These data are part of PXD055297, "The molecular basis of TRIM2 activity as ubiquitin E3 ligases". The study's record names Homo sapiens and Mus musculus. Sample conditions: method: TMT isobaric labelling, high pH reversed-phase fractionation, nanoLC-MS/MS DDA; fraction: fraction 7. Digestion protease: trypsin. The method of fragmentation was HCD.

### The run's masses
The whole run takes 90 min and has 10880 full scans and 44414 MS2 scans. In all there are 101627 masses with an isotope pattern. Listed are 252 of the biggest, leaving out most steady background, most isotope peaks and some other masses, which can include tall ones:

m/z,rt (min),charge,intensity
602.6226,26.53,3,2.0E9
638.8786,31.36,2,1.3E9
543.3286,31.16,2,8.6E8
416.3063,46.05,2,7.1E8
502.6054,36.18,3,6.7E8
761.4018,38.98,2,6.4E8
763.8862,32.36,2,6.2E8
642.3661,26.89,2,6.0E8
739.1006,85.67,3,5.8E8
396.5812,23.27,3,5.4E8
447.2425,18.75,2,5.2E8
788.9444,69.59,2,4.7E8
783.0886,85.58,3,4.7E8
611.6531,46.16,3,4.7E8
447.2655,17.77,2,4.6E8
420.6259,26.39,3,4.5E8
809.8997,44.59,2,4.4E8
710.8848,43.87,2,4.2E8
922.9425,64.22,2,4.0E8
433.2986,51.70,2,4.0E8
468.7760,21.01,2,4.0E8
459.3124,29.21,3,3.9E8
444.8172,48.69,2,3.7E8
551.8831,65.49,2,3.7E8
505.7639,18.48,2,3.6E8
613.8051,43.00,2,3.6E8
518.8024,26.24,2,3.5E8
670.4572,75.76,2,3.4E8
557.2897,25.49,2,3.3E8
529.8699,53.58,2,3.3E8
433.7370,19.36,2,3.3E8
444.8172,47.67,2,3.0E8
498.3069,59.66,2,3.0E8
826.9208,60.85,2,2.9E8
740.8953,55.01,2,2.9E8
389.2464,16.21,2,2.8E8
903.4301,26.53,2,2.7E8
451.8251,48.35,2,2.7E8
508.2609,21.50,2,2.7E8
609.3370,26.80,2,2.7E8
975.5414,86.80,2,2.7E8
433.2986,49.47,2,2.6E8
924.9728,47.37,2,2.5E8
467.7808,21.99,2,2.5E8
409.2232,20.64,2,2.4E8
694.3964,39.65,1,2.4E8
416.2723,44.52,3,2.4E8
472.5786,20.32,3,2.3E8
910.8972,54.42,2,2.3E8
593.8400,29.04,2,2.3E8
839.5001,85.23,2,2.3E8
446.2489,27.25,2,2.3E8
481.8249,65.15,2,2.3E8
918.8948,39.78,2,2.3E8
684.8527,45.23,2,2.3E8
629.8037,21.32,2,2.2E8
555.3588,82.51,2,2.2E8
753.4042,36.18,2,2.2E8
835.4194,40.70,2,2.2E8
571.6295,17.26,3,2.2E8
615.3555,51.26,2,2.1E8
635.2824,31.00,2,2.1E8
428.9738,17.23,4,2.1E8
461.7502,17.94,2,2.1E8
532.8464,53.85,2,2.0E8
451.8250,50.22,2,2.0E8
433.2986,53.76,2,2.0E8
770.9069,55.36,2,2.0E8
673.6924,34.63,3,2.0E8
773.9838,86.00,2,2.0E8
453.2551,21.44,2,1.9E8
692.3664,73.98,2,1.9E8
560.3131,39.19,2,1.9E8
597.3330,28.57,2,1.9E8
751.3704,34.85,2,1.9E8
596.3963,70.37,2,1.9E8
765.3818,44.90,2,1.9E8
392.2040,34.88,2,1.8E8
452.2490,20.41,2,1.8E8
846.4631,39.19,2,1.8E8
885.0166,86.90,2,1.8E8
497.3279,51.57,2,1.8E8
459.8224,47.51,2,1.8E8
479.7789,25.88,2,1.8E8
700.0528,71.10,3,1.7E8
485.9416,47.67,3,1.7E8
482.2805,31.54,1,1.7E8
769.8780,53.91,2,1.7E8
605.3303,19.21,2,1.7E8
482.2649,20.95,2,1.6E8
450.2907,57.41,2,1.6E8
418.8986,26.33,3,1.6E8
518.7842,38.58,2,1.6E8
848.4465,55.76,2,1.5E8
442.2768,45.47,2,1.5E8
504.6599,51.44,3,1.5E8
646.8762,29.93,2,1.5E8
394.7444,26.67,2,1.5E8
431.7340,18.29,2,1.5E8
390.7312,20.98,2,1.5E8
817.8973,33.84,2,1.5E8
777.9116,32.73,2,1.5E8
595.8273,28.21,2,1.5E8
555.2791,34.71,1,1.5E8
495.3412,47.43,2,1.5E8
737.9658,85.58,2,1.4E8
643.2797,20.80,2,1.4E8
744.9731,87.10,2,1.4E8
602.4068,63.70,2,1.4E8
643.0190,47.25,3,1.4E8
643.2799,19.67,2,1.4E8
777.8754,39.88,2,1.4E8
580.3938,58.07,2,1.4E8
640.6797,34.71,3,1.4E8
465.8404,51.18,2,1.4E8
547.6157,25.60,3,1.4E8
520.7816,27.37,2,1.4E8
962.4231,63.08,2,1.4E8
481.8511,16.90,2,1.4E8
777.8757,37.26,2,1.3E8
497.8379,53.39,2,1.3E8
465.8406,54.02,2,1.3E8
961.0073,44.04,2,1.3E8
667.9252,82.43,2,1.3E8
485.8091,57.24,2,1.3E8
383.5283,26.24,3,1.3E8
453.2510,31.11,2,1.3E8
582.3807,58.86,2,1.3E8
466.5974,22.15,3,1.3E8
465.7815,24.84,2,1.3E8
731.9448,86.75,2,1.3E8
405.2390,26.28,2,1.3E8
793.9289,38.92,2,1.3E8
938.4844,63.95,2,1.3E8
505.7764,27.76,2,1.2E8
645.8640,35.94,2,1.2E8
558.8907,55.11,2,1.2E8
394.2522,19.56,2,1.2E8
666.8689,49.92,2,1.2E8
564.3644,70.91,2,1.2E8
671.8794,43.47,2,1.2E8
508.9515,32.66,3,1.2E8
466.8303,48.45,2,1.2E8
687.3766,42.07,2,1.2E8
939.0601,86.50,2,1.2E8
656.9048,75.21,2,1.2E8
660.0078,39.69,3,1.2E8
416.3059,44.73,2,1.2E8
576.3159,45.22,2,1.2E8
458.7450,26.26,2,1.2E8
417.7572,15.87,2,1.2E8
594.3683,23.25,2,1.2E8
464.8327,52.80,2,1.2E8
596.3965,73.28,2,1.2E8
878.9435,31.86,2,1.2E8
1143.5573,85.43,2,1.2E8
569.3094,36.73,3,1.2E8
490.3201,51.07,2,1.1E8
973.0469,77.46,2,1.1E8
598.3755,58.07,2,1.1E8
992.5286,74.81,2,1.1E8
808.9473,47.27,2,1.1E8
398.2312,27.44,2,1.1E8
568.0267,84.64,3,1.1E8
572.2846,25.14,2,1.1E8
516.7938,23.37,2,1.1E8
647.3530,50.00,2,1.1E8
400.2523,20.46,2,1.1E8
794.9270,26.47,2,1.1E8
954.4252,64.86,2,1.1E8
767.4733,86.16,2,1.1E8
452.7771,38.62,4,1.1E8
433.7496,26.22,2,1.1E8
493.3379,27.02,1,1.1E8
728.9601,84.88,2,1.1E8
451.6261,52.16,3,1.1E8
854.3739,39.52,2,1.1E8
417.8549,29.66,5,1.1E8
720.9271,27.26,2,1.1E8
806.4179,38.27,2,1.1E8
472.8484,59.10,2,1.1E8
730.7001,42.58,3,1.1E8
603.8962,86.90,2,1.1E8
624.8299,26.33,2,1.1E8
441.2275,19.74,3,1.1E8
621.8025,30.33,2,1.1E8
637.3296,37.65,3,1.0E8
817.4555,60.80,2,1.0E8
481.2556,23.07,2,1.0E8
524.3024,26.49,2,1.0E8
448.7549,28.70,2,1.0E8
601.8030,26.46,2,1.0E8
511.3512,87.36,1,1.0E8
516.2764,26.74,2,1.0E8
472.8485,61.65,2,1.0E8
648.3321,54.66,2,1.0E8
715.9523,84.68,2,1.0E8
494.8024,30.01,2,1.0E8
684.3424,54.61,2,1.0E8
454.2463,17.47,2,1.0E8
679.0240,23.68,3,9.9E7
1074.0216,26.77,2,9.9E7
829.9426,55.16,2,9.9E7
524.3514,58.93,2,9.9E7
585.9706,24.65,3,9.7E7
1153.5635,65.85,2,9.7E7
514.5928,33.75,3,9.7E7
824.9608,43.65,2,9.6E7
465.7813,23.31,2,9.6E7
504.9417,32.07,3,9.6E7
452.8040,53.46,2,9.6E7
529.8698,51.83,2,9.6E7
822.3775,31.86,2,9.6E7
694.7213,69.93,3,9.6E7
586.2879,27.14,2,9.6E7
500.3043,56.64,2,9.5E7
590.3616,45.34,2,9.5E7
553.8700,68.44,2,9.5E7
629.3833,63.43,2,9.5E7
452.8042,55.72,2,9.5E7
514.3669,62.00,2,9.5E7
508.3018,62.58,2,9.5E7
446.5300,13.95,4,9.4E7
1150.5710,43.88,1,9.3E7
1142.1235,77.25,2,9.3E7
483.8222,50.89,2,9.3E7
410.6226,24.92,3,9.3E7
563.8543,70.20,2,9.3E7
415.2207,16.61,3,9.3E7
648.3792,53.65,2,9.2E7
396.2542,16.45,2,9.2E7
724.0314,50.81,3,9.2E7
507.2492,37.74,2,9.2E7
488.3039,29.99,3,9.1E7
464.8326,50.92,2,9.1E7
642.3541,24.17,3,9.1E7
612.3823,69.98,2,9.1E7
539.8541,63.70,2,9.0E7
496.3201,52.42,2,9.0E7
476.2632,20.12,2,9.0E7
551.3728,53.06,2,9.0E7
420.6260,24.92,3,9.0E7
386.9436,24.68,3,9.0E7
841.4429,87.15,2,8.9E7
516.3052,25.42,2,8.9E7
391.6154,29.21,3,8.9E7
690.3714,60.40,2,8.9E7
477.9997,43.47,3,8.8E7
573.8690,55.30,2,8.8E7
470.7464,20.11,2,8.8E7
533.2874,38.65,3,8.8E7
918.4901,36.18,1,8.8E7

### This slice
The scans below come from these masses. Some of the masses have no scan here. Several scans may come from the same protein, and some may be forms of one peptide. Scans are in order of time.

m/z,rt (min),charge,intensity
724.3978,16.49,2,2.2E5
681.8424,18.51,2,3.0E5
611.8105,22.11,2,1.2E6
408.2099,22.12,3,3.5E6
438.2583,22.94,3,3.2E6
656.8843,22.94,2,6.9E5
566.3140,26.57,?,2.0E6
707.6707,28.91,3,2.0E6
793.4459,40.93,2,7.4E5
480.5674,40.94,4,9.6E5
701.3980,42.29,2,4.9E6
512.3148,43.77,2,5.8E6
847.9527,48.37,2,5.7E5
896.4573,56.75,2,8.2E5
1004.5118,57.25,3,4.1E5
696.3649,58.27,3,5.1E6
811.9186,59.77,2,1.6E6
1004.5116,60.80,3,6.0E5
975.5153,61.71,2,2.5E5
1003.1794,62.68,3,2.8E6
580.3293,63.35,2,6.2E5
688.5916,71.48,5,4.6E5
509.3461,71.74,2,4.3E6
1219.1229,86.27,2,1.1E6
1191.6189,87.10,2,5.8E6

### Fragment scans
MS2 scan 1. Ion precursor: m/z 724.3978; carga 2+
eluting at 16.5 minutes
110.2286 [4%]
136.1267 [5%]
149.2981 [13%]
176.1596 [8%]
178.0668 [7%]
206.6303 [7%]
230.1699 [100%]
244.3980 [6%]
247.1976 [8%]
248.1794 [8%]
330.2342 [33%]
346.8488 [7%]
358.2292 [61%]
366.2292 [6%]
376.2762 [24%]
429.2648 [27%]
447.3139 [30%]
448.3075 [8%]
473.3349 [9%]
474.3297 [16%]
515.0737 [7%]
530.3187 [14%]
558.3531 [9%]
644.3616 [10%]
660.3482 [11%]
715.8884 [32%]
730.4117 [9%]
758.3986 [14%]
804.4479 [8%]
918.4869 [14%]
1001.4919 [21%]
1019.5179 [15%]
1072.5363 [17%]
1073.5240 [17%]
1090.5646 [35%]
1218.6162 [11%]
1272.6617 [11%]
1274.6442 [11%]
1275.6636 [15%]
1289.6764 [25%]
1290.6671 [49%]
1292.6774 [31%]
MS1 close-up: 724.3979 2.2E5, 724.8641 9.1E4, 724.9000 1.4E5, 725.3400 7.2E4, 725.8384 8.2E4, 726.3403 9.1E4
Leading candidate: [+229.1629]-QATNNNEAK[+229.1629]
Confidence: high
Protein: Retinol dehydrogenase 10 (Rdh10, Q8VCH7)
Labelled peaks: y(1)+ (376.2762), y(2)+ (447.3139), y(5)+ (804.4479), y(6)+ (918.4869), y(7)+ (1019.5179), y(8)+ (1090.5646), b(1)+ (358.2292), b(2)+ (429.2648), b(3)+ (530.3187), b(4)+ (644.3616), b(5)+ (758.3986), b(7)+ (1001.4919), b(8)+ (1072.5363), y(3)-H2O+ (558.3531), y(8)-NH3+ (1073.5240), a(1)+ (330.2342), parent-NH3++ (715.8884), whole tag (230.1699)

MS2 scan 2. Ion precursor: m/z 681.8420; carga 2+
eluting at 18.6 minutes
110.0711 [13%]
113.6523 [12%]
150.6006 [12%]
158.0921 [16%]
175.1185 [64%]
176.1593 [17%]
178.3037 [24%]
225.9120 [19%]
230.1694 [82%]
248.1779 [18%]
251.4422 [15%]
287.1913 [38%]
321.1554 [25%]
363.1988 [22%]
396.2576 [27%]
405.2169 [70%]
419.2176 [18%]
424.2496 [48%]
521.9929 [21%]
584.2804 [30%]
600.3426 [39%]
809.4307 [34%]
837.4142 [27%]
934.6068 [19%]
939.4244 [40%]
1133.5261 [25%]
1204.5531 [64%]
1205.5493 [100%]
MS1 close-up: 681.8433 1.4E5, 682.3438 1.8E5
Leading candidate: [+229.1629]-GHC[+57.0215]GPVYSTR
Confidence: high
Protein: TAF5-like RNA polymerase II p300/CBP-associated factor-associated factor 65 kDa subunit 5L (Taf5l, Q91WQ5)
Labelled peaks: y(1)+ (175.1185), y(3)+ (363.1988), y(8)+ (939.4244), b(1)+ (287.1913), b(2)+ (424.2496), b(3)+ (584.2804), b(6)+ (837.4142), b(6)++ (419.2176), y(1)-NH3+ (158.0921), a(2)+ (396.2576), a(6)+ (809.4307), immonium H (110.0711), whole tag (230.1694)

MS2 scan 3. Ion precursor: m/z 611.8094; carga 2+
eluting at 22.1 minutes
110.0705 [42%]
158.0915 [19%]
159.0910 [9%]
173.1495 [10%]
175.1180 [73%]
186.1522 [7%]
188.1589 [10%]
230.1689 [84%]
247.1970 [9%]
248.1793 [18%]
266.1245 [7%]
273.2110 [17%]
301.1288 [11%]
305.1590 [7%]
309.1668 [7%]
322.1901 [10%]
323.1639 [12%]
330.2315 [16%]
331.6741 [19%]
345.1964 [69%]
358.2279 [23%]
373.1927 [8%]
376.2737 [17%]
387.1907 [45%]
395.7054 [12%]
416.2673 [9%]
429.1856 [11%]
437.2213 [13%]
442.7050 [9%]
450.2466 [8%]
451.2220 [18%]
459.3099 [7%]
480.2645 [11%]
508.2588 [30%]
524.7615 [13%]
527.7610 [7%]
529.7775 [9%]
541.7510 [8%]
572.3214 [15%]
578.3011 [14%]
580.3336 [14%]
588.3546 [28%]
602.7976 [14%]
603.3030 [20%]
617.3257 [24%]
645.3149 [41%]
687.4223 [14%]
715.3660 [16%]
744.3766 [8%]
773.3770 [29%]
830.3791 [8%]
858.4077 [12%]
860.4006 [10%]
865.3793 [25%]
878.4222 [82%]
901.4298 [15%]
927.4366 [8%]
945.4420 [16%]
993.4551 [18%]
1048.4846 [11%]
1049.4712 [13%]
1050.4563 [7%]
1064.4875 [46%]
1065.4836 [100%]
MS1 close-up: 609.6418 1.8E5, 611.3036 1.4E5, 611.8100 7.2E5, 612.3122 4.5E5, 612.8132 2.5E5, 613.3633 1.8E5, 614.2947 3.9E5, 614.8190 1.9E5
Leading candidate: [+229.1629]-DYHQQFR
Confidence: high
Protein: Conserved oligomeric Golgi complex subunit 4 (Cog4, Q8R1U1) (or a close relative)
Labelled peaks: y(1)+ (175.1180), y(2)+ (322.1901), y(3)+ (450.2466), y(4)+ (578.3011), y(5)+ (715.3660), y(6)+ (878.4222), b(1)+ (345.1964), b(2)+ (508.2588), b(3)+ (645.3149), b(4)+ (773.3770), b(4)++ (387.1907), b(5)+ (901.4298), b(5)++ (451.2220), b(6)+ (1048.4846), b(6)++ (524.7615), y(1)-NH3+ (158.0915), y(2)-NH3+ (305.1590), b(5)-NH3++ (442.7050), a(2)+ (480.2645), a(3)+ (617.3257), parent-H2O++ (602.7976), parent-NH3++ (603.3030), int HQ (266.1245), int YH (301.1288), int YHQ (429.1856), immonium H (110.0705), whole tag (230.1689)

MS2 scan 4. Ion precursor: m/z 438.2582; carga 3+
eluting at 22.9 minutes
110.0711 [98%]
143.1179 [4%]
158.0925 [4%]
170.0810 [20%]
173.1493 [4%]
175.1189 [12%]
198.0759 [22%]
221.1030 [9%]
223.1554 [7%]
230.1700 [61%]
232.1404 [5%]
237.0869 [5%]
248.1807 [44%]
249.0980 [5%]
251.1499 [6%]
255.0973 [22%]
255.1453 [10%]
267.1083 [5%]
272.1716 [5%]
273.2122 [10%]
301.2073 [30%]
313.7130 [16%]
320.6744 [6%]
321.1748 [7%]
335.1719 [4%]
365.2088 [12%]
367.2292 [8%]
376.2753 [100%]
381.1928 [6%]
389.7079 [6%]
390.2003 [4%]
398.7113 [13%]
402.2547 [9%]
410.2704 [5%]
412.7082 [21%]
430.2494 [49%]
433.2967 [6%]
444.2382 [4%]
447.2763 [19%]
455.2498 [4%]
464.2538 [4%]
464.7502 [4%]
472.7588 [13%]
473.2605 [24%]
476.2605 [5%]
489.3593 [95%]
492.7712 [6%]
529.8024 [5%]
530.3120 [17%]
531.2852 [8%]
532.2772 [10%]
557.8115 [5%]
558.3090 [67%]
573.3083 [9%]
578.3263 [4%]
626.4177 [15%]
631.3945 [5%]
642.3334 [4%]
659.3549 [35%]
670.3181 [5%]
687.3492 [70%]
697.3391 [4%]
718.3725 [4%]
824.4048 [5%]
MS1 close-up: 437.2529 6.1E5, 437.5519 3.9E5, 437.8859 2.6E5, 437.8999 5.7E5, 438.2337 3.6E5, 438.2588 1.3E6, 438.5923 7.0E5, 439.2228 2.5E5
Leading candidate: [+229.1629]-AEQEHLK[+229.1629]
Confidence: fairly high
Protein: Protein SAAL1 (Saal1, Q9D2C2)
Labelled peaks: y(1)+ (376.2753), y(2)+ (489.3593), y(3)+ (626.4177), y(3)++ (313.7130), b(1)+ (301.2073), b(2)+ (430.2494), b(3)+ (558.3090), b(4)+ (687.3492), b(5)+ (824.4048), b(5)++ (412.7082), b(4)-NH3+ (670.3181), a(1)+ (273.2122), a(2)+ (402.2547), a(3)+ (530.3120), a(4)+ (659.3549), int HL-CO (223.1554), int EH-H2O (249.0980), int HL (251.1499), int EH (267.1083), immonium H (110.0711), whole tag (230.1700)

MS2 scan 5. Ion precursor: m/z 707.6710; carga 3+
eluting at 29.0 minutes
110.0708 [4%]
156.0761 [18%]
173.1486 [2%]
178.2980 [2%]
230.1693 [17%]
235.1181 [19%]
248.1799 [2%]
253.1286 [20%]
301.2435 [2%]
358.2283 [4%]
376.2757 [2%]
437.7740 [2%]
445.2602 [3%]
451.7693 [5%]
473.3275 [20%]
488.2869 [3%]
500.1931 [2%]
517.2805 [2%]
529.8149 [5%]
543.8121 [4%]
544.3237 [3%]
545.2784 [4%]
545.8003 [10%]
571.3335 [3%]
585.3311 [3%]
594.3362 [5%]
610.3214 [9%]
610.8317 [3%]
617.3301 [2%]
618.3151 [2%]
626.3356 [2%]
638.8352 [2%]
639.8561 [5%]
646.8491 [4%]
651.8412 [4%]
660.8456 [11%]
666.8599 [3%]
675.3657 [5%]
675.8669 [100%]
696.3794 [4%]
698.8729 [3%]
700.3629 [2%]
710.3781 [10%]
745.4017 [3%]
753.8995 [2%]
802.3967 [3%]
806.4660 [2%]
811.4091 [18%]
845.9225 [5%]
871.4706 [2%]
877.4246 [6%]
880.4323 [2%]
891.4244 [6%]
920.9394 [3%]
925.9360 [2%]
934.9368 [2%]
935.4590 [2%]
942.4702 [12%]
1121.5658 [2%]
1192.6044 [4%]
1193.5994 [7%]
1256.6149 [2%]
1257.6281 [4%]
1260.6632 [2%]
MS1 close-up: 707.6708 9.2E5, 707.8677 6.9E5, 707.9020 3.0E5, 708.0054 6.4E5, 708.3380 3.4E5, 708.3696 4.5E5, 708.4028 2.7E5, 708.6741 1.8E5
Leading candidate: [+229.1629]-QMEK[+229.1629]DETVSDC[+57.0215]SPH
Confidence: high
Protein: F-actin-capping protein subunit beta (Capzb, P47757)
Labelled peaks: y(1)+ (156.0761), y(2)+ (253.1286), y(4)+ (500.1931), b(1)+ (358.2283), b(3)+ (618.3151), b(4)++ (488.2869), b(5)++ (545.8003), b(6)++ (610.3214), b(7)++ (660.8456), b(8)++ (710.3781), b(9)++ (753.8995), b(10)++ (811.4091), b(11)++ (891.4244), b(12)++ (934.9368), y(2)-H2O+ (235.1181), b(7)-H2O++ (651.8412), b(10)-H2O++ (802.3967), b(12)-H2O++ (925.9360), immonium H (110.0708), whole tag (230.1693)

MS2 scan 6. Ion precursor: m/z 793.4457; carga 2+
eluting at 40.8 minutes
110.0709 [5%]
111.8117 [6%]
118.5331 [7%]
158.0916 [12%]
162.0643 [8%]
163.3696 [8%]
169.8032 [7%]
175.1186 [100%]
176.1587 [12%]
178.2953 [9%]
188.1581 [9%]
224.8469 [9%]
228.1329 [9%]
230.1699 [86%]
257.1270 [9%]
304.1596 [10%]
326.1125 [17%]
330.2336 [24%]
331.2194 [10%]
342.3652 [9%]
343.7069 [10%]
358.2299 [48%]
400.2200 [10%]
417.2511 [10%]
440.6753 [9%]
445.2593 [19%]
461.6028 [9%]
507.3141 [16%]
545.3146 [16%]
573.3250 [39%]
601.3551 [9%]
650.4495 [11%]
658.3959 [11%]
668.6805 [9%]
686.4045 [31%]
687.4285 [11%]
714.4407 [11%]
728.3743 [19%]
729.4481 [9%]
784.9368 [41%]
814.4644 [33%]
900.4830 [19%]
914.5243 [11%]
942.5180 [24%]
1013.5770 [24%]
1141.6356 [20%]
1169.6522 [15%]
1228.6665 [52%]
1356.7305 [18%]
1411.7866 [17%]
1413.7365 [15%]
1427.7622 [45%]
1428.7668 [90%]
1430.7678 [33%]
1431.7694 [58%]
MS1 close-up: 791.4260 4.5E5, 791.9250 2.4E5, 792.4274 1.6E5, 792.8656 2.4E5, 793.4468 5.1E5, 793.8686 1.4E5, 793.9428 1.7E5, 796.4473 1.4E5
Leading candidate: [+229.1629]-QSQLQQVQLER
Confidence: high
Protein: Golgin subfamily A member 3 (Golga3, P55937)
Labelled peaks: y(1)+ (175.1186), y(2)+ (304.1596), y(3)+ (417.2511), y(4)+ (545.3146), y(7)+ (900.4830), y(8)+ (1013.5770), y(9)+ (1141.6356), y(10)+ (1228.6665), b(1)+ (358.2299), b(2)+ (445.2593), b(3)+ (573.3250), b(4)+ (686.4045), b(5)+ (814.4644), b(6)+ (942.5180), b(8)+ (1169.6522), b(10)+ (1411.7866), y(1)-NH3+ (158.0916), y(3)-NH3+ (400.2200), a(1)+ (330.2336), a(6)+ (914.5243), parent-NH3++ (784.9368), int QV (228.1329), int QQ (257.1270), whole tag (230.1699)

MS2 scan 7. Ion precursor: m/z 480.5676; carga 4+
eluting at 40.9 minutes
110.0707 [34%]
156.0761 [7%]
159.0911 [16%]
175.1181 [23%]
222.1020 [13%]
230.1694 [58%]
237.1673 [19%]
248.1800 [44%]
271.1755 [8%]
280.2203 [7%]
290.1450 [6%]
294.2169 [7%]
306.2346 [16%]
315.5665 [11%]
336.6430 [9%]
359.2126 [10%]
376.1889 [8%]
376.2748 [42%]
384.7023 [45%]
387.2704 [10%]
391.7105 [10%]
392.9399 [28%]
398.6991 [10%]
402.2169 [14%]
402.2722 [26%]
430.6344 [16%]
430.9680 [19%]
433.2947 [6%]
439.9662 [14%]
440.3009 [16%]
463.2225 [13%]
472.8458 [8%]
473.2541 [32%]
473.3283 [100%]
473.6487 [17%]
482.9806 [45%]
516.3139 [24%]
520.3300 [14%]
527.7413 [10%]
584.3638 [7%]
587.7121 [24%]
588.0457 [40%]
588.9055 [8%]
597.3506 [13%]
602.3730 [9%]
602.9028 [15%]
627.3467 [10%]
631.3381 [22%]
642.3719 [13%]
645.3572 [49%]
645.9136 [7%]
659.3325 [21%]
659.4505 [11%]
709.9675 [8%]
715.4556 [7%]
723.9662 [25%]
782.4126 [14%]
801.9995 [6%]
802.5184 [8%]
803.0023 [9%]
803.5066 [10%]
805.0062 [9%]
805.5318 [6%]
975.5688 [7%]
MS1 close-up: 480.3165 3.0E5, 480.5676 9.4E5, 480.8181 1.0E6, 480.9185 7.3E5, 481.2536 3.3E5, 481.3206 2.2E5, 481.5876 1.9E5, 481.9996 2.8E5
Leading candidate: [+229.1629]-K[+229.1629]K[+229.1629]PYLEPK[+229.1629]
Confidence: high
Protein: Ubiquitin carboxyl-terminal hydrolase 4 (Usp4, P35123)
Labelled peaks: y(1)+ (376.2748), y(2)+ (473.3283), y(2)++ (237.1673), y(3)+ (602.3730), y(4)+ (715.4556), y(6)+ (975.5688), b(1)++ (294.2169), b(2)++ (472.8458), b(2)+++ (315.5665), b(4)++ (602.9028), b(4)+++ (402.2722), b(5)++ (659.4505), b(5)+++ (439.9662), b(6)++ (723.9662), b(6)+++ (482.9806), y(3)-H2O+ (584.3638), whole tag (230.1694), b(5)+++ isotope (440.3009)
Probable co-eluting peptide: [+229.1629]-ENWHEEVLR (3+), giving y(1)+ (175.1181), y(3)+ (387.2704), b(2)+ (473.2541), y(4)+ (516.3139), y(5)+ (645.3572), b(3)+ (659.3325), y(6)+ (782.4126)

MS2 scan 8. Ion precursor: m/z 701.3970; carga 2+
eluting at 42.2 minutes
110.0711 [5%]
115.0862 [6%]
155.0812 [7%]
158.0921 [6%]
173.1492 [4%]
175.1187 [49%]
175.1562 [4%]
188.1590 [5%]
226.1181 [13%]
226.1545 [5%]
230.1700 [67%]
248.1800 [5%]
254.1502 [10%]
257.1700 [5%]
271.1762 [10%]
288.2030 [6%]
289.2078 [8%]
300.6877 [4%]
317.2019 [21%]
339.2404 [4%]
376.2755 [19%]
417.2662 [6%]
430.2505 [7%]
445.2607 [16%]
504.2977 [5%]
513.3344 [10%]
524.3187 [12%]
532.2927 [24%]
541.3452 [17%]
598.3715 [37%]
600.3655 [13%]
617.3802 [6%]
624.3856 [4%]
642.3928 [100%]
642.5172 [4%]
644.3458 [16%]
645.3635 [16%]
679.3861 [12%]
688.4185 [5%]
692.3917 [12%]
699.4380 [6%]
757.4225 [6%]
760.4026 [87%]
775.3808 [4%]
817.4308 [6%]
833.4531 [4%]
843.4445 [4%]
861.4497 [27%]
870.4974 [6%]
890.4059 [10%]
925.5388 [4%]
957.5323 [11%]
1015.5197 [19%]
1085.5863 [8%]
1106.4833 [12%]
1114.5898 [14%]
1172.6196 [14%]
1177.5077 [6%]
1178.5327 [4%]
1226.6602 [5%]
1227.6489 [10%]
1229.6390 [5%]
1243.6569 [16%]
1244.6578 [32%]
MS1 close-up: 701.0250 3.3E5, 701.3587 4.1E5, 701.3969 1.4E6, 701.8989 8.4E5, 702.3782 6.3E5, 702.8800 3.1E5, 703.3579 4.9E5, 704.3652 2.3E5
Leading candidate: [+229.1629]-SQSIDTPGVIR
Confidence: high
Protein: Paired amphipathic helix protein Sin3b (Sin3b, Q62141)
Labelled peaks: y(1)+ (175.1187), y(2)+ (288.2030), y(5)+ (541.3452), y(5)++ (271.1762), y(6)+ (642.3928), y(7)+ (757.4225), y(8)+ (870.4974), y(9)+ (957.5323), y(10)+ (1085.5863), b(1)+ (317.2019), b(2)+ (445.2607), b(3)+ (532.2927), b(5)+ (760.4026), b(6)+ (861.4497), b(8)+ (1015.5197), b(9)+ (1114.5898), y(1)-NH3+ (158.0921), y(5)-NH3+ (524.3187), y(6)-H2O+ (624.3856), b(6)-H2O+ (843.4445), a(1)+ (289.2078), a(2)+ (417.2662), a(3)+ (504.2977), a(6)+ (833.4531), parent-H2O++ (692.3917), int PG (155.0812), int PGV (254.1502), whole tag (230.1700)

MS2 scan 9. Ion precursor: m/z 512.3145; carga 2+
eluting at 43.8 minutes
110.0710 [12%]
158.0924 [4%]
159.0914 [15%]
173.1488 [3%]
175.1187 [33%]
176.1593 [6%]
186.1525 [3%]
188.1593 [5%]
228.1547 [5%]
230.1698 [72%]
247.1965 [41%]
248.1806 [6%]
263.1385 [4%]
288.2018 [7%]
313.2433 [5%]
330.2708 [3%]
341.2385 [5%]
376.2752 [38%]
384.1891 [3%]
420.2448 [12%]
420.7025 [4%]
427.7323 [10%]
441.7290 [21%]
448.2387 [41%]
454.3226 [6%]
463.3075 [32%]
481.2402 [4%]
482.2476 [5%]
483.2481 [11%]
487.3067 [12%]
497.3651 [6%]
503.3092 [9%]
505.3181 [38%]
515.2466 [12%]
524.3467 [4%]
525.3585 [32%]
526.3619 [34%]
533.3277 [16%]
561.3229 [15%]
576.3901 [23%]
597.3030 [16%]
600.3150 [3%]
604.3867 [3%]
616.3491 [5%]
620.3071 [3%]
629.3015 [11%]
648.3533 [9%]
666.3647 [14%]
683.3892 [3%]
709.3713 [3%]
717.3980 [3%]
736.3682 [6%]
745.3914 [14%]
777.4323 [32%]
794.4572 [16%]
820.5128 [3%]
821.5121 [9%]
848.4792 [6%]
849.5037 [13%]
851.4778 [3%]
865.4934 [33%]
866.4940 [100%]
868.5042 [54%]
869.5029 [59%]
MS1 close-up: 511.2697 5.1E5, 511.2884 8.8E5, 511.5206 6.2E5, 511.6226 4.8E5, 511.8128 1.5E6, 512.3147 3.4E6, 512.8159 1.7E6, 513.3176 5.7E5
Leading candidate: unidentified

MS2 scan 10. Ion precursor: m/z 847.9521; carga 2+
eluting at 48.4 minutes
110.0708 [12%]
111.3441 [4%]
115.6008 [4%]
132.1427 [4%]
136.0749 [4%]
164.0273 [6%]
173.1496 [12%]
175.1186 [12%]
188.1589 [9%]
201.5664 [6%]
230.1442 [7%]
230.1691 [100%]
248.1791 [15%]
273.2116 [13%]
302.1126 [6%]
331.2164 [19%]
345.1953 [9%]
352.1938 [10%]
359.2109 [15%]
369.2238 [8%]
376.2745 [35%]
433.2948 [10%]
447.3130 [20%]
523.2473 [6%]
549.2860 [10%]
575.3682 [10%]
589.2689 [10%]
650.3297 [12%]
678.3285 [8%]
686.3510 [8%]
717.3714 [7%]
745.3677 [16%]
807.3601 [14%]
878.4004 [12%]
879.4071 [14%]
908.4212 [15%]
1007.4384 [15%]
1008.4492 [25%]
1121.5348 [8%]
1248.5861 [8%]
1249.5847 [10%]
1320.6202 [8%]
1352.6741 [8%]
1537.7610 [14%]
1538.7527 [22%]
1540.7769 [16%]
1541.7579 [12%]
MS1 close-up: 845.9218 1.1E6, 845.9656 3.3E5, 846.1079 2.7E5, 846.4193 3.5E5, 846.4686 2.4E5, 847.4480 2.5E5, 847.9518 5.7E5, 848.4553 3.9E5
Leading candidate: [+229.1629]-EW[+3.9949]EEAELQAK[+229.1629]
Confidence: fairly high
Protein: Amyloid beta precursor like protein 2 (Cdebp, Q61482)
Labelled peaks: y(1)+ (376.2745), y(2)+ (447.3130), y(3)+ (575.3682), b(1)+ (359.2109), b(2)+ (549.2860), b(3)+ (678.3285), b(4)+ (807.3601), b(5)+ (878.4004), b(6)+ (1007.4384), b(8)+ (1248.5861), a(1)+ (331.2164), a(3)+ (650.3297), whole tag (230.1691), b(8)+ isotope (1249.5847)

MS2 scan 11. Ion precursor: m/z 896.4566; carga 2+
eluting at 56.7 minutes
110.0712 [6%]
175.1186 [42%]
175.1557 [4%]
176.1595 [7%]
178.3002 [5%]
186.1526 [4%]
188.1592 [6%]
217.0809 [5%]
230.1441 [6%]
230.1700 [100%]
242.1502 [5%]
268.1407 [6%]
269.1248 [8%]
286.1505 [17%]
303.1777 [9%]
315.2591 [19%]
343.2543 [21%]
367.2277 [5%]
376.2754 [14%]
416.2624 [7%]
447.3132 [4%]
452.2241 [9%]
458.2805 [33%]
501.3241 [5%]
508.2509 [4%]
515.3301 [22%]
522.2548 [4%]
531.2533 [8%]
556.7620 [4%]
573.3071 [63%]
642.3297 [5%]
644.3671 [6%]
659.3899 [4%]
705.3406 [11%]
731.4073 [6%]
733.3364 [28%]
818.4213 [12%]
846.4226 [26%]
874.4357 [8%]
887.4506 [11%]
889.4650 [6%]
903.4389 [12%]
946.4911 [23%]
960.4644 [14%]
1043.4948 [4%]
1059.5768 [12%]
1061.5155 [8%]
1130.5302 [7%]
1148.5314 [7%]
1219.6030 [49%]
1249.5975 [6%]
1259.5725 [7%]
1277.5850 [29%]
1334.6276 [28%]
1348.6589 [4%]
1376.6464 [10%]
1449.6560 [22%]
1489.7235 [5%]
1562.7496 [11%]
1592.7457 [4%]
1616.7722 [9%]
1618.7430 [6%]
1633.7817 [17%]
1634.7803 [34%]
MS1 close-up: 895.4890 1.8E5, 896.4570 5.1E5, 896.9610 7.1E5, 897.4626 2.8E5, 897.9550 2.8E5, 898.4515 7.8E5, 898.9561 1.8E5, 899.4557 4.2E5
Leading candidate: [+229.1629]-LDDC[+57.0215]LGGTSEVIQR
Confidence: high
Protein: Paired amphipathic helix protein Sin3b (Sin3b, Q62141)
Labelled peaks: y(1)+ (175.1186), y(2)+ (303.1777), y(3)+ (416.2624), y(4)+ (515.3301), y(5)+ (644.3671), y(6)+ (731.4073), y(8)+ (889.4650), y(9)+ (946.4911), y(10)+ (1059.5768), y(11)+ (1219.6030), y(12)+ (1334.6276), y(13)+ (1449.6560), b(1)+ (343.2543), b(2)+ (458.2805), b(3)+ (573.3071), b(4)+ (733.3364), b(5)+ (846.4226), b(6)+ (903.4389), b(7)+ (960.4644), b(8)+ (1061.5155), b(9)+ (1148.5314), b(10)+ (1277.5850), b(11)+ (1376.6464), b(12)+ (1489.7235), y(2)-NH3+ (286.1505), b(8)-H2O+ (1043.4948), b(9)-H2O+ (1130.5302), b(10)-H2O+ (1259.5725), a(1)+ (315.2591), a(4)+ (705.3406), a(5)+ (818.4213), a(10)+ (1249.5975), a(11)+ (1348.6589), parent-H2O++ (887.4506), int SE (217.0809), int IQ (242.1502), whole tag (230.1700)

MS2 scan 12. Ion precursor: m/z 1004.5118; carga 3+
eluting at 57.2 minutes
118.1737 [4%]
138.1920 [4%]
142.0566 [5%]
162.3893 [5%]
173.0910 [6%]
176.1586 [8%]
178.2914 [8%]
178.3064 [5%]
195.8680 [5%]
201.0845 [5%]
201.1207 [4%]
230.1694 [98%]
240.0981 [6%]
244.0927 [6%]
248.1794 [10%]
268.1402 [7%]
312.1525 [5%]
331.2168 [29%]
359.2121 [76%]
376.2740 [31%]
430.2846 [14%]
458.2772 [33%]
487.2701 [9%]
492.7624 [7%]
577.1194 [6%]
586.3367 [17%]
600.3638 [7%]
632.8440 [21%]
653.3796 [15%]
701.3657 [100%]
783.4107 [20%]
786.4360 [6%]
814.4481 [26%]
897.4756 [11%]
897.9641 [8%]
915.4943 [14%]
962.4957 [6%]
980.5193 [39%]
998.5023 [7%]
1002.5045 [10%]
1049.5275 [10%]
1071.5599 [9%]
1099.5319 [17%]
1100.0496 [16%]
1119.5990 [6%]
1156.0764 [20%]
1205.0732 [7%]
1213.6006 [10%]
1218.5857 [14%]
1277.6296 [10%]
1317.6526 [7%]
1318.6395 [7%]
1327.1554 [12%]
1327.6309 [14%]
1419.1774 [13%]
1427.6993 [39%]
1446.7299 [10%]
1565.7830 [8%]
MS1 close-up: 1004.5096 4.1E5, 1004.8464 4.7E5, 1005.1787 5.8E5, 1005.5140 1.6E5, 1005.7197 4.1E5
Leading candidate: [+229.1629]-EVQDITSSEVETAEQRPTESW[+3.9949]K[+229.1629]
Confidence: fairly high
Protein: Phostensin (Ppp1r18, Q8BQ30)
Labelled peaks: y(1)+ (376.2740), y(3)+ (653.3796), y(6)+ (980.5193), y(8)++ (632.8440), y(11)+ (1565.7830), y(11)++ (783.4107), y(13)++ (897.4756), y(17)++ (1099.5319), y(18)++ (1156.0764), y(19)++ (1213.6006), y(20)++ (1277.6296), y(21)++ (1327.1554), b(1)+ (359.2121), b(2)+ (458.2772), b(3)+ (586.3367), b(4)+ (701.3657), b(5)+ (814.4481), b(6)+ (915.4943), b(9)+ (1218.5857), b(10)+ (1317.6526), b(11)+ (1446.7299), b(21)++ (1318.6395), y(6)-H2O+ (962.4957), y(7)-NH3+ (1119.5990), y(19)-NH3++ (1205.0732), b(8)-H2O+ (1071.5599), a(1)+ (331.2168), a(2)+ (430.2846), parent-H2O+++ (998.5023), int TA (173.0910), int AE (201.0845), int QD (244.0927), whole tag (230.1694)

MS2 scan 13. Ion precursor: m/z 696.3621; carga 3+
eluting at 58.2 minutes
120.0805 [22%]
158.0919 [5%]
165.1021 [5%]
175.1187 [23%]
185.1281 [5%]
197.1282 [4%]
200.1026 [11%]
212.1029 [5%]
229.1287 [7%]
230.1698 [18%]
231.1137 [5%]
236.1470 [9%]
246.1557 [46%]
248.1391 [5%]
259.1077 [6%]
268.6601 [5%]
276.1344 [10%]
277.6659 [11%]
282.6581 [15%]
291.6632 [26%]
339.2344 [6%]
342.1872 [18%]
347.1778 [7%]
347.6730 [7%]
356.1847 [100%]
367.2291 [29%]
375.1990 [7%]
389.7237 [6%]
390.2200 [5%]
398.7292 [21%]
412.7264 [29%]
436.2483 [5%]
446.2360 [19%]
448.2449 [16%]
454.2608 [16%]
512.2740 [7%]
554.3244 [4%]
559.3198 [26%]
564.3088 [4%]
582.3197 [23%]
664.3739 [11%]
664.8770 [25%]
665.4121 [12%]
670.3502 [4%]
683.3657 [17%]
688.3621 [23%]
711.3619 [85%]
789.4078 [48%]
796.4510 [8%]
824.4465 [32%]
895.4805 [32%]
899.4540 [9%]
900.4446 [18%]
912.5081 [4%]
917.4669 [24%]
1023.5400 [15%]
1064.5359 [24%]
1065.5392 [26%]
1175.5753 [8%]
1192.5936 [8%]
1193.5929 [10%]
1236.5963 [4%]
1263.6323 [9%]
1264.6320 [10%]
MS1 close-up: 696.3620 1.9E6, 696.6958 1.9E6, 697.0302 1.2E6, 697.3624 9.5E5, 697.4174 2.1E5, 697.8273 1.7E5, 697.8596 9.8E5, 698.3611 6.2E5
Leading candidate: [+229.1629]-HSQEIAQFQTELAEAR
Confidence: high
Protein: Golgin subfamily A member 3 (Golga3, P55937)
Labelled peaks: y(1)+ (175.1187), y(2)+ (246.1557), y(3)+ (375.1990), y(4)+ (446.2360), y(5)+ (559.3198), y(6)+ (688.3621), y(7)+ (789.4078), y(8)+ (917.4669), y(9)+ (1064.5359), y(10)+ (1192.5936), y(11)+ (1263.6323), b(1)+ (367.2291), b(2)+ (454.2608), b(3)+ (582.3197), b(3)++ (291.6632), b(4)+ (711.3619), b(4)++ (356.1847), b(5)+ (824.4465), b(5)++ (412.7264), b(6)+ (895.4805), b(6)++ (448.2449), b(7)+ (1023.5400), b(7)++ (512.2740), y(1)-NH3+ (158.0919), y(2)-NH3+ (229.1287), y(6)-H2O+ (670.3502), y(8)-H2O+ (899.4540), y(8)-NH3+ (900.4446), y(10)-NH3+ (1175.5753), b(2)-H2O+ (436.2483), b(3)-H2O+ (564.3088), b(3)-H2O++ (282.6581), b(4)-H2O++ (347.1778), b(4)-NH3++ (347.6730), a(1)+ (339.2344), a(3)+ (554.3244), a(4)+ (683.3657), a(5)+ (796.4510), int IA (185.1281), int AQ (200.1026), int QF-CO (248.1391), int QF (276.1344), immonium F (120.0805), whole tag (230.1698), y(9)+ isotope (1065.5392), y(10)+ isotope (1193.5929), y(11)+ isotope (1264.6320)

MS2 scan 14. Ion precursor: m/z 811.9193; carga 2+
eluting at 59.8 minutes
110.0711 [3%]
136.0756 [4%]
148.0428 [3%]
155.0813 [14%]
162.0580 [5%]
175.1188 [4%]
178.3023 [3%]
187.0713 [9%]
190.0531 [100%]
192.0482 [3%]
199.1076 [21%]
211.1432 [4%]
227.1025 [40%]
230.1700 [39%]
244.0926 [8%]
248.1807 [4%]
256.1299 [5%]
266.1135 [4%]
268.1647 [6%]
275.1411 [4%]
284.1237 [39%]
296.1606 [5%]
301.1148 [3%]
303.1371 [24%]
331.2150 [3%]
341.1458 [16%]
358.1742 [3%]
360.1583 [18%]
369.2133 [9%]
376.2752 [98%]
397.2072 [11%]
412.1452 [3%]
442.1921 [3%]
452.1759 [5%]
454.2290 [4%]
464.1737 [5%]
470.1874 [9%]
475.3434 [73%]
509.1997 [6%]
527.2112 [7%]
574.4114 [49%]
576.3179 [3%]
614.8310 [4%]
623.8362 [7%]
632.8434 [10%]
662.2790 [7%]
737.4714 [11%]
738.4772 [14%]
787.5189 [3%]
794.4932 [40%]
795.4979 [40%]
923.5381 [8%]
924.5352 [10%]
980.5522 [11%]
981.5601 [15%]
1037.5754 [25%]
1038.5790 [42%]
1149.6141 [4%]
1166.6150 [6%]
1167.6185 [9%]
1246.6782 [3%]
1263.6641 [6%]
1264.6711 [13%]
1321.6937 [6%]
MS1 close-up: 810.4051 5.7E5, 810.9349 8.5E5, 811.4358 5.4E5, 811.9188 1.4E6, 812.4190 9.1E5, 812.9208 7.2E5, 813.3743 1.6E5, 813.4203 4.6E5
Leading candidate: [+42.0106]-M[+15.9949]LGPEGGEGYVVK[+229.1629]
Confidence: high
Protein: Heterogeneous nuclear ribonucleoprotein F (Hnrnpf, Q9Z2X1)
Labelled peaks: y(1)+ (376.2752), y(2)+ (475.3434), y(3)+ (574.4114), y(4)+ (737.4714), y(5)+ (794.4932), y(6)+ (923.5381), y(7)+ (980.5522), y(8)+ (1037.5754), y(9)+ (1166.6150), y(10)+ (1263.6641), b(1)+ (190.0531), b(2)+ (303.1371), b(3)+ (360.1583), b(3)-CH4SO+ (296.1606), a(1)+ (162.0580), a(2)+ (275.1411), int GP (155.0813), int EG (187.0713), int PE-CO (199.1076), int PE (227.1025), int EGG (244.0926), int GPE-H2O (266.1135), int LGP (268.1647), int GPE (284.1237), int GGEG (301.1148), int GPEG (341.1458), int LGPE (397.2072), int PEGGE (470.1874), int PEGGEG (527.2112), immonium Y (136.0756), whole tag (230.1700), y(5)+ isotope (795.4979)

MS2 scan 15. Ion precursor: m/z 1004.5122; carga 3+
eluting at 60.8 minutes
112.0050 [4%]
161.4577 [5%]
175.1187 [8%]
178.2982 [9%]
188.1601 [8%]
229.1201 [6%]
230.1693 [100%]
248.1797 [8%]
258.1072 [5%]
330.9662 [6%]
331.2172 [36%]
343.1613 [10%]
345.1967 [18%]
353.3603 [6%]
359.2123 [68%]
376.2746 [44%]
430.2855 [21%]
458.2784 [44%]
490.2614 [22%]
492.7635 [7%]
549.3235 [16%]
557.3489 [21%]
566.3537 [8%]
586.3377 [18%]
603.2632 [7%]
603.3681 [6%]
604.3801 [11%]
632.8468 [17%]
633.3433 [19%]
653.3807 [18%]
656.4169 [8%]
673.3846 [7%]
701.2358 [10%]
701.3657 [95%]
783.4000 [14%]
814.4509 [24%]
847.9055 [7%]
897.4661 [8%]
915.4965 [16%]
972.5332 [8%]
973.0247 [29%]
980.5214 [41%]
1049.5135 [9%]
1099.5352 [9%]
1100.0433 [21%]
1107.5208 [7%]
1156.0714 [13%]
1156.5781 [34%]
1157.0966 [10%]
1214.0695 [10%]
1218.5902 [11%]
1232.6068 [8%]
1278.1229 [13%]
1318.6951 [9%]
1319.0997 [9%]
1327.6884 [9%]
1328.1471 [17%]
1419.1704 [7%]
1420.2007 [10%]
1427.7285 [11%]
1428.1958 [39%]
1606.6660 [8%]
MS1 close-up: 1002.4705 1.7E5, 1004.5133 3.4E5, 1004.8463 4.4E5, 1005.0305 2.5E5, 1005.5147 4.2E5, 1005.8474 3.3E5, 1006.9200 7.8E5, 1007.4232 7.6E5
The same precursor as scan 12, but 4 min later. The peaks in common include scan 12's y(1)+, y(3)+, y(6)+, y(8)++, y(11)++, y(13)++, y(17)++ and y(18)++.
Leading candidate: [+229.1629]-EVQDITSSEVETAEQRPTESW[+3.9949]K[+229.1629]
Confidence: fairly high
Protein: Phostensin (Ppp1r18, Q8BQ30)
Labelled peaks: y(1)+ (376.2746), y(2)+ (566.3537), y(3)+ (653.3807), y(6)+ (980.5214), y(8)++ (632.8468), y(11)++ (783.4000), y(13)++ (897.4661), y(17)++ (1099.5352), y(18)++ (1156.0714), b(1)+ (359.2123), b(2)+ (458.2784), b(3)+ (586.3377), b(4)+ (701.3657), b(5)+ (814.4509), b(6)+ (915.4965), b(9)+ (1218.5902), y(2)-NH3+ (549.3235), a(1)+ (331.2172), a(2)+ (430.2855), int EQ (258.1072), int VQD (343.1613), whole tag (230.1693), y(8)++ isotope (633.3433), y(17)++ isotope (1100.0433), y(18)++ isotope (1156.5781)

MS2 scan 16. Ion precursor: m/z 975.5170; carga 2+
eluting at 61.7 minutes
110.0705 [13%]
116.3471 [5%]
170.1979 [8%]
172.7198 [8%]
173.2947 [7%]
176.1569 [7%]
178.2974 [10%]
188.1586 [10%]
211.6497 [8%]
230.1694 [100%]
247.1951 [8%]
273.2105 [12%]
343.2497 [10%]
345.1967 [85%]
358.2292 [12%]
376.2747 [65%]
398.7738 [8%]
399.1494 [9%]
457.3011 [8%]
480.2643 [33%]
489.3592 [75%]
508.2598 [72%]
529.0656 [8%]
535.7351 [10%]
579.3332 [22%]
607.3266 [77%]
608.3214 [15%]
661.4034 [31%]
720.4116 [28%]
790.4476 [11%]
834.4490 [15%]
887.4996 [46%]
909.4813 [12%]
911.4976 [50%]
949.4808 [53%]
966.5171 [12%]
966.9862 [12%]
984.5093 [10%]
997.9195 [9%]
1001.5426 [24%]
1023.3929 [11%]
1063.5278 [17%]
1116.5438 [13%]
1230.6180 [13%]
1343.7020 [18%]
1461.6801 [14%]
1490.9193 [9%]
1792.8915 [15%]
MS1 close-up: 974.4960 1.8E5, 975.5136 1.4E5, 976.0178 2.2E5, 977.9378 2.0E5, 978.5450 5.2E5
Leading candidate: [+229.1629]-DYVLNDNPEGDLK[+229.1629]
Confidence: high
Protein: Ubiquitin carboxyl-terminal hydrolase 49 (Usp49, Q6P9L4)
Labelled peaks: y(1)+ (376.2747), y(2)+ (489.3592), y(4)+ (661.4034), y(5)+ (790.4476), y(6)+ (887.4996), y(7)+ (1001.5426), y(9)+ (1230.6180), y(10)+ (1343.7020), b(1)+ (345.1967), b(2)+ (508.2598), b(3)+ (607.3266), b(4)+ (720.4116), b(5)+ (834.4490), b(6)+ (949.4808), b(7)+ (1063.5278), b(11)+ (1461.6801), y(7)-NH3+ (984.5093), a(2)+ (480.2643), a(3)+ (579.3332), parent-H2O++ (966.5171), int PEGD (399.1494), whole tag (230.1694)

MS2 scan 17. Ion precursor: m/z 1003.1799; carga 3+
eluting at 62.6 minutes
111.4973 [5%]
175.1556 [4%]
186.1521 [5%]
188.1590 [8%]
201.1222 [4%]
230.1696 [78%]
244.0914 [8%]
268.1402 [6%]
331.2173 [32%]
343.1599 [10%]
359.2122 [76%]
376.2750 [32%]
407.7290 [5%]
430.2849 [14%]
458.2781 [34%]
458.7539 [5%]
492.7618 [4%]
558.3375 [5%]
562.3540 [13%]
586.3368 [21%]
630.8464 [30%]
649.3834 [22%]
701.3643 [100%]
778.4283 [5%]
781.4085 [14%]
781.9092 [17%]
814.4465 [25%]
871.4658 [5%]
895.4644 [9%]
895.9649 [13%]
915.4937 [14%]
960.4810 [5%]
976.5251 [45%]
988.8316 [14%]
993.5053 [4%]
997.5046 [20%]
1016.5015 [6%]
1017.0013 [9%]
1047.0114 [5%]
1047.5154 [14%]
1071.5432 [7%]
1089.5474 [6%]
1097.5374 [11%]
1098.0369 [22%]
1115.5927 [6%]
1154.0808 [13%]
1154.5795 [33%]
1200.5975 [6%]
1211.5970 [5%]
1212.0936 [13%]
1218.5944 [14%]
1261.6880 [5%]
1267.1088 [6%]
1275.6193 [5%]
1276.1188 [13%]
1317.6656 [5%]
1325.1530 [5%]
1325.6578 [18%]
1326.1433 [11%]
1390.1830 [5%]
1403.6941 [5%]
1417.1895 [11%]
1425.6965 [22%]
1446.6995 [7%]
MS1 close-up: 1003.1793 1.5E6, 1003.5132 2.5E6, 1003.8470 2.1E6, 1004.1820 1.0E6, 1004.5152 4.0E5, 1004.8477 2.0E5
Compared with scan 12, this peptide measures about 4.00 Da lighter. Shared peaks include scan 12's b(3)+, b(4)+, b(5)+, b(6)+, b(9)+, b(10)+, b(11)+ and y(1)+. Shifted by that mass, divided by the ion's charge: that scan's y(3)+ to 649.3834, y(6)+ to 976.5251, y(8)++ to 630.8464, y(11)++ to 781.4085, y(13)++ to 895.4644.
Leading candidate: [+229.1629]-EVQDITSSEVETAEQRPTESWK[+229.1629]
Confidence: high
Protein: Phostensin (Ppp1r18, Q8BQ30)
Labelled peaks: y(1)+ (376.2750), y(2)+ (562.3540), y(3)+ (649.3834), y(4)+ (778.4283), y(6)+ (976.5251), y(8)++ (630.8464), y(11)++ (781.4085), y(13)++ (895.4644), y(16)++ (1047.0114), y(17)++ (1097.5374), y(18)++ (1154.0808), y(19)++ (1211.5970), y(20)++ (1275.6193), y(21)++ (1325.1530), b(1)+ (359.2122), b(2)+ (458.2781), b(3)+ (586.3368), b(4)+ (701.3643), b(5)+ (814.4465), b(6)+ (915.4937), b(8)+ (1089.5474), b(9)+ (1218.5944), b(10)+ (1317.6656), b(11)+ (1446.6995), b(16)++ (1016.5015), y(7)-NH3+ (1115.5927), y(20)-NH3++ (1267.1088), b(8)-H2O+ (1071.5432), b(9)-H2O+ (1200.5975), a(1)+ (331.2173), a(2)+ (430.2849), a(3)+ (558.3375), parent-NH3+++ (997.5046), int QD (244.0914), int VQD (343.1599), whole tag (230.1696), y(11)++ isotope (781.9092), y(13)++ isotope (895.9649), b(16)++ isotope (1017.0013), y(17)++ isotope (1098.0369), y(18)++ isotope (1154.5795), y(19)++ isotope (1212.0936), y(20)++ isotope (1276.1188)

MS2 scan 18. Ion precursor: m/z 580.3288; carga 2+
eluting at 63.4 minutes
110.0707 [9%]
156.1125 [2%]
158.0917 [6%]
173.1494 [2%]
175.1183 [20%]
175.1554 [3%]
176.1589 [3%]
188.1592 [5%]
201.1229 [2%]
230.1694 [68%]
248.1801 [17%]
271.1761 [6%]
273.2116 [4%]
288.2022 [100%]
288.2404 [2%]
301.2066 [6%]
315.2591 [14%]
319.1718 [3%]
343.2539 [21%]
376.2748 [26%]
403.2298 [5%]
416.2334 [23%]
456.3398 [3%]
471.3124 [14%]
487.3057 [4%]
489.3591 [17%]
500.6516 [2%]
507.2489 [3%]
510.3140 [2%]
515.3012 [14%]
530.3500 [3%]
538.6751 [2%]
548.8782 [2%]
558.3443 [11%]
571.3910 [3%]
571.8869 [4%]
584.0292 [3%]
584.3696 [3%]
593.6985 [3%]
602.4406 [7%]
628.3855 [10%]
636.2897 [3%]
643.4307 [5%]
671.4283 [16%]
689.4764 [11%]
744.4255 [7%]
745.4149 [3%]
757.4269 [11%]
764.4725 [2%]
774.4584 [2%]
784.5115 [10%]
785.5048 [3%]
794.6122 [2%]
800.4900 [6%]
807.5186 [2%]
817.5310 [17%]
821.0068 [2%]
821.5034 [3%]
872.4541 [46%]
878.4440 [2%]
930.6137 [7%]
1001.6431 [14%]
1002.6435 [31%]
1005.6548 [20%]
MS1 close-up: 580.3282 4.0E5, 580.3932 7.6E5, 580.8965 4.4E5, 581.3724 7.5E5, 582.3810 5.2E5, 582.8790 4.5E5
Leading candidate: [+229.1629]-ADVLEDLR
Confidence: high
Protein: L-seryl-tRNA(Sec) kinase (Pstk, Q8BP74)
Labelled peaks: y(1)+ (175.1183), y(2)+ (288.2022), y(3)+ (403.2298), y(6)+ (744.4255), b(1)+ (301.2066), b(2)+ (416.2334), b(3)+ (515.3012), b(4)+ (628.3855), b(5)+ (757.4269), b(6)+ (872.4541), y(1)-NH3+ (158.0917), y(2)-NH3+ (271.1761), a(1)+ (273.2116), a(3)+ (487.3057), whole tag (230.1694)

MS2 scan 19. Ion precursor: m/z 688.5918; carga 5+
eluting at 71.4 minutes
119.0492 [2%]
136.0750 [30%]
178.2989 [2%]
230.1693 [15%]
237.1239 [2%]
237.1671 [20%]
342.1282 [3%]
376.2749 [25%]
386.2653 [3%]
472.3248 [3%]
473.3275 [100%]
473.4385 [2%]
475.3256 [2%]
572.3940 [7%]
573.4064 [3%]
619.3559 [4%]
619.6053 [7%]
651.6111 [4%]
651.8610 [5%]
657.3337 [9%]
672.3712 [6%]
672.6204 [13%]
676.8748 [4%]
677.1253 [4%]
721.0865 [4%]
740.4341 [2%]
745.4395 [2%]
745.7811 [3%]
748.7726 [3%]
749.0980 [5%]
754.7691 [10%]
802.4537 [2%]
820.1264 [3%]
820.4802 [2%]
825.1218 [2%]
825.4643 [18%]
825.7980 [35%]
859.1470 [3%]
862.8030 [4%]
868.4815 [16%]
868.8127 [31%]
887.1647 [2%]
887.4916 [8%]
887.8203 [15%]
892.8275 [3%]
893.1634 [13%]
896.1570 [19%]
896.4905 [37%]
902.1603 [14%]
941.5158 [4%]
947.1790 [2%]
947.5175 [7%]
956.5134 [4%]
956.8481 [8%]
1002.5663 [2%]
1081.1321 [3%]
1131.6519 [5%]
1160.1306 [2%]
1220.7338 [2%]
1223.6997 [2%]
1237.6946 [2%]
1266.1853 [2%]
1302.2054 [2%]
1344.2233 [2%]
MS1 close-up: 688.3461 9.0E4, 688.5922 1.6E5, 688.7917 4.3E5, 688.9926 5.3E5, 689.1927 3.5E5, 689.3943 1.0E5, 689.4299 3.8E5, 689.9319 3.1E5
Leading candidate: unassigned

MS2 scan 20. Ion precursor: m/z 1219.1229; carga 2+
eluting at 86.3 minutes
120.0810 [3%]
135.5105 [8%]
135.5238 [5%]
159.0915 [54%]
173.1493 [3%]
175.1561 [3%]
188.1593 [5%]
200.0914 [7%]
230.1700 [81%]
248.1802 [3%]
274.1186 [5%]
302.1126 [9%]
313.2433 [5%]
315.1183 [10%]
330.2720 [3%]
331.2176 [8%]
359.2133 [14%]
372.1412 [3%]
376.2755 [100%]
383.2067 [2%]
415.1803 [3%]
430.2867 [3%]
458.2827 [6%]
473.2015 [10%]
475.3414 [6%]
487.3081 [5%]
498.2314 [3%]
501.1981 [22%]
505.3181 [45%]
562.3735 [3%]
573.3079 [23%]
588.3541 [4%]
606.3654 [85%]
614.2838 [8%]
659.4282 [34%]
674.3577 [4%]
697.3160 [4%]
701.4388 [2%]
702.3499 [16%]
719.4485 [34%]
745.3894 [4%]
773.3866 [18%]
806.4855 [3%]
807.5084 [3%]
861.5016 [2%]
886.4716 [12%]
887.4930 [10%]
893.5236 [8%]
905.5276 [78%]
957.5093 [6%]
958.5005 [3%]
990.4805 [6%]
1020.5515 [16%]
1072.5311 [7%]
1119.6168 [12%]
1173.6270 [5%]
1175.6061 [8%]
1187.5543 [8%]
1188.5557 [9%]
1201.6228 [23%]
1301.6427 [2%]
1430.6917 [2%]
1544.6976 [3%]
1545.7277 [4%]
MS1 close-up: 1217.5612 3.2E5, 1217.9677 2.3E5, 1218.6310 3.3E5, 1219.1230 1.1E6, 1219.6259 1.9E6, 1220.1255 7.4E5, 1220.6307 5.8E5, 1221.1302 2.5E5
Leading candidate: [+229.1629]-EVDEALADDLEDSFPSVK[+229.1629]
Confidence: high
Protein: Protein SAAL1 (Saal1, Q9D2C2)
Labelled peaks: y(1)+ (376.2755), y(2)+ (475.3414), y(3)+ (562.3735), y(4)+ (659.4282), y(5)+ (806.4855), y(6)+ (893.5236), y(16)++ (990.4805), b(1)+ (359.2133), b(2)+ (458.2827), b(3)+ (573.3079), b(4)+ (702.3499), b(5)+ (773.3866), b(6)+ (886.4716), b(7)+ (957.5093), b(8)+ (1072.5311), b(9)+ (1187.5543), b(12)+ (1544.6976), y(10)-H2O++ (674.3577), a(1)+ (331.2176), a(2)+ (430.2867), a(5)+ (745.3894), int VDEA (415.1803), immonium F (120.0810), whole tag (230.1700), b(9)+ isotope (1188.5557)

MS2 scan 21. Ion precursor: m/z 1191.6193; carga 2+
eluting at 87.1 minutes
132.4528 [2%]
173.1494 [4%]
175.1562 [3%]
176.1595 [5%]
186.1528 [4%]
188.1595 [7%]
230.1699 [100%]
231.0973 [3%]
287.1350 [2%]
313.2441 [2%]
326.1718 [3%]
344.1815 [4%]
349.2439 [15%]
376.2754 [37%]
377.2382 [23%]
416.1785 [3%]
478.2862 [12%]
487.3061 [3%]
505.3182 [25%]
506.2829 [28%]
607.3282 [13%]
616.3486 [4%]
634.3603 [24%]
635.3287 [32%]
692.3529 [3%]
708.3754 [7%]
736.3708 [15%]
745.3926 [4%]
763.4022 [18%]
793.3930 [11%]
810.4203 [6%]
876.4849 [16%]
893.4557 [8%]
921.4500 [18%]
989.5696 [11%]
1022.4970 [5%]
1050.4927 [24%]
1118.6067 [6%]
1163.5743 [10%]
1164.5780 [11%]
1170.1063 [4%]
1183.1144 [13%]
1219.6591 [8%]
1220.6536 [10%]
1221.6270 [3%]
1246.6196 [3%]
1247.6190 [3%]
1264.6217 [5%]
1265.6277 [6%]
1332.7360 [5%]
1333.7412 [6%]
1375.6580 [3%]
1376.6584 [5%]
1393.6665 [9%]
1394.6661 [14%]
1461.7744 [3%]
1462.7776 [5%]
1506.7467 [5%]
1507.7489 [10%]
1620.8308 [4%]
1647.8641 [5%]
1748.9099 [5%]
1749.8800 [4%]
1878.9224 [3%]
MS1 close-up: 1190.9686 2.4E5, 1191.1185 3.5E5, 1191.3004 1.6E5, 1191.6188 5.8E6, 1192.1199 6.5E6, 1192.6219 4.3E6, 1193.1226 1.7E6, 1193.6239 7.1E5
Leading candidate: [+229.1629]-FEETGQELTELLEEEK[+229.1629]
Confidence: high
Protein: ADP-ribosylation factor-like protein 3 (Arl3, Q9WUL7)
Labelled peaks: y(1)+ (376.2754), y(2)+ (505.3182), y(3)+ (634.3603), y(4)+ (763.4022), y(5)+ (876.4849), y(6)+ (989.5696), y(7)+ (1118.6067), y(8)+ (1219.6591), y(9)+ (1332.7360), y(10)+ (1461.7744), b(1)+ (377.2382), b(2)+ (506.2829), b(3)+ (635.3287), b(4)+ (736.3708), b(5)+ (793.3930), b(6)+ (921.4500), b(7)+ (1050.4927), b(8)+ (1163.5743), b(9)+ (1264.6217), b(10)+ (1393.6665), b(11)+ (1506.7467), y(2)-H2O+ (487.3061), y(3)-H2O+ (616.3486), y(4)-H2O+ (745.3926), b(9)-H2O+ (1246.6196), b(10)-H2O+ (1375.6580), a(1)+ (349.2439), a(2)+ (478.2862), a(3)+ (607.3282), a(4)+ (708.3754), a(6)+ (893.4557), a(7)+ (1022.4970), parent-NH3++ (1183.1144), int ET (231.0973), int TGQ (287.1350), int ELT-H2O (326.1718), int ELT (344.1815), int ETGQ (416.1785), whole tag (230.1699), b(8)+ isotope (1164.5780), y(8)+ isotope (1220.6536), b(9)-H2O+ isotope (1247.6190), b(9)+ isotope (1265.6277), y(9)+ isotope (1333.7412), b(10)-H2O+ isotope (1376.6584), b(10)+ isotope (1394.6661), y(10)+ isotope (1462.7776)

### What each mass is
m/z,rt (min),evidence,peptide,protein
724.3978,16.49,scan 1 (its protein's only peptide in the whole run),[+229.1629]-QATNNNEAK[+229.1629],Rdh10 (rests on one peptide)
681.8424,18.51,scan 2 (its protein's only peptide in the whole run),[+229.1629]-GHC[+57.0215]GPVYSTR,Taf5l (rests on one peptide)
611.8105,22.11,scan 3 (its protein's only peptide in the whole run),[+229.1629]-DYHQQFR,Cog4 (or a close relative) (rests on one peptide)
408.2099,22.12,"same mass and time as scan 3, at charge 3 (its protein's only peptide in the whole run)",[+229.1629]-DYHQQFR,Cog4 (or a close relative) (rests on one peptide)
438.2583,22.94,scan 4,[+229.1629]-AEQEHLK[+229.1629],Saal1
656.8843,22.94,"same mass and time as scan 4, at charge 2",[+229.1629]-AEQEHLK[+229.1629],Saal1
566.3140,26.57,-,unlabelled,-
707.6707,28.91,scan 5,[+229.1629]-QMEK[+229.1629]DETVSDC[+57.0215]SPH,Capzb
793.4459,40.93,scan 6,[+229.1629]-QSQLQQVQLER,Golga3
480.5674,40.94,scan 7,[+229.1629]-K[+229.1629]K[+229.1629]PYLEPK[+229.1629],Usp4
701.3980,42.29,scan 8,[+229.1629]-SQSIDTPGVIR,Sin3b
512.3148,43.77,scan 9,unlabelled,-
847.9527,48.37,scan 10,[+229.1629]-EW[+3.9949]EEAELQAK[+229.1629],Cdebp
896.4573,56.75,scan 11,[+229.1629]-LDDC[+57.0215]LGGTSEVIQR,Sin3b
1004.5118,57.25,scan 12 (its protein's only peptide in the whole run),[+229.1629]-EVQDITSSEVETAEQRPTESW[+3.9949]K[+229.1629],Ppp1r18 (rests on one peptide)
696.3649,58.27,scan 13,[+229.1629]-HSQEIAQFQTELAEAR,Golga3
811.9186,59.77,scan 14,[+42.0106]-M[+15.9949]LGPEGGEGYVVK[+229.1629],Hnrnpf
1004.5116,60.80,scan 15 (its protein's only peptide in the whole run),[+229.1629]-EVQDITSSEVETAEQRPTESW[+3.9949]K[+229.1629],Ppp1r18 (rests on one peptide)
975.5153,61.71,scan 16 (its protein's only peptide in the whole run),[+229.1629]-DYVLNDNPEGDLK[+229.1629],Usp49 (rests on one peptide)
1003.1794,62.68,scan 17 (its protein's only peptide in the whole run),[+229.1629]-EVQDITSSEVETAEQRPTESWK[+229.1629],Ppp1r18 (rests on one peptide)
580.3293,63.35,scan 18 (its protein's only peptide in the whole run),[+229.1629]-ADVLEDLR,Pstk (rests on one peptide)
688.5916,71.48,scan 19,unlabelled,-
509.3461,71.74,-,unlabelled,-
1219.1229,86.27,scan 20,[+229.1629]-EVDEALADDLEDSFPSVK[+229.1629],Saal1
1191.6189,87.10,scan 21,[+229.1629]-FEETGQELTELLEEEK[+229.1629],Arl3

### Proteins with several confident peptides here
- Scans 4 and 20: 2 peptides of Protein SAAL1 (Saal1, Q9D2C2). These scans cover residues 338-344 and 454-471 of its 474 residues.
- Scans 6 and 13: 2 peptides of Golgin subfamily A member 3 (Golga3, P55937). These scans cover residues 540-550 and 1243-1258 of its 1487 residues.
- Scans 8 and 11: 2 peptides of Paired amphipathic helix protein Sin3b (Sin3b, Q62141). These scans cover residues 67-77 and 487-500 of its 1098 residues.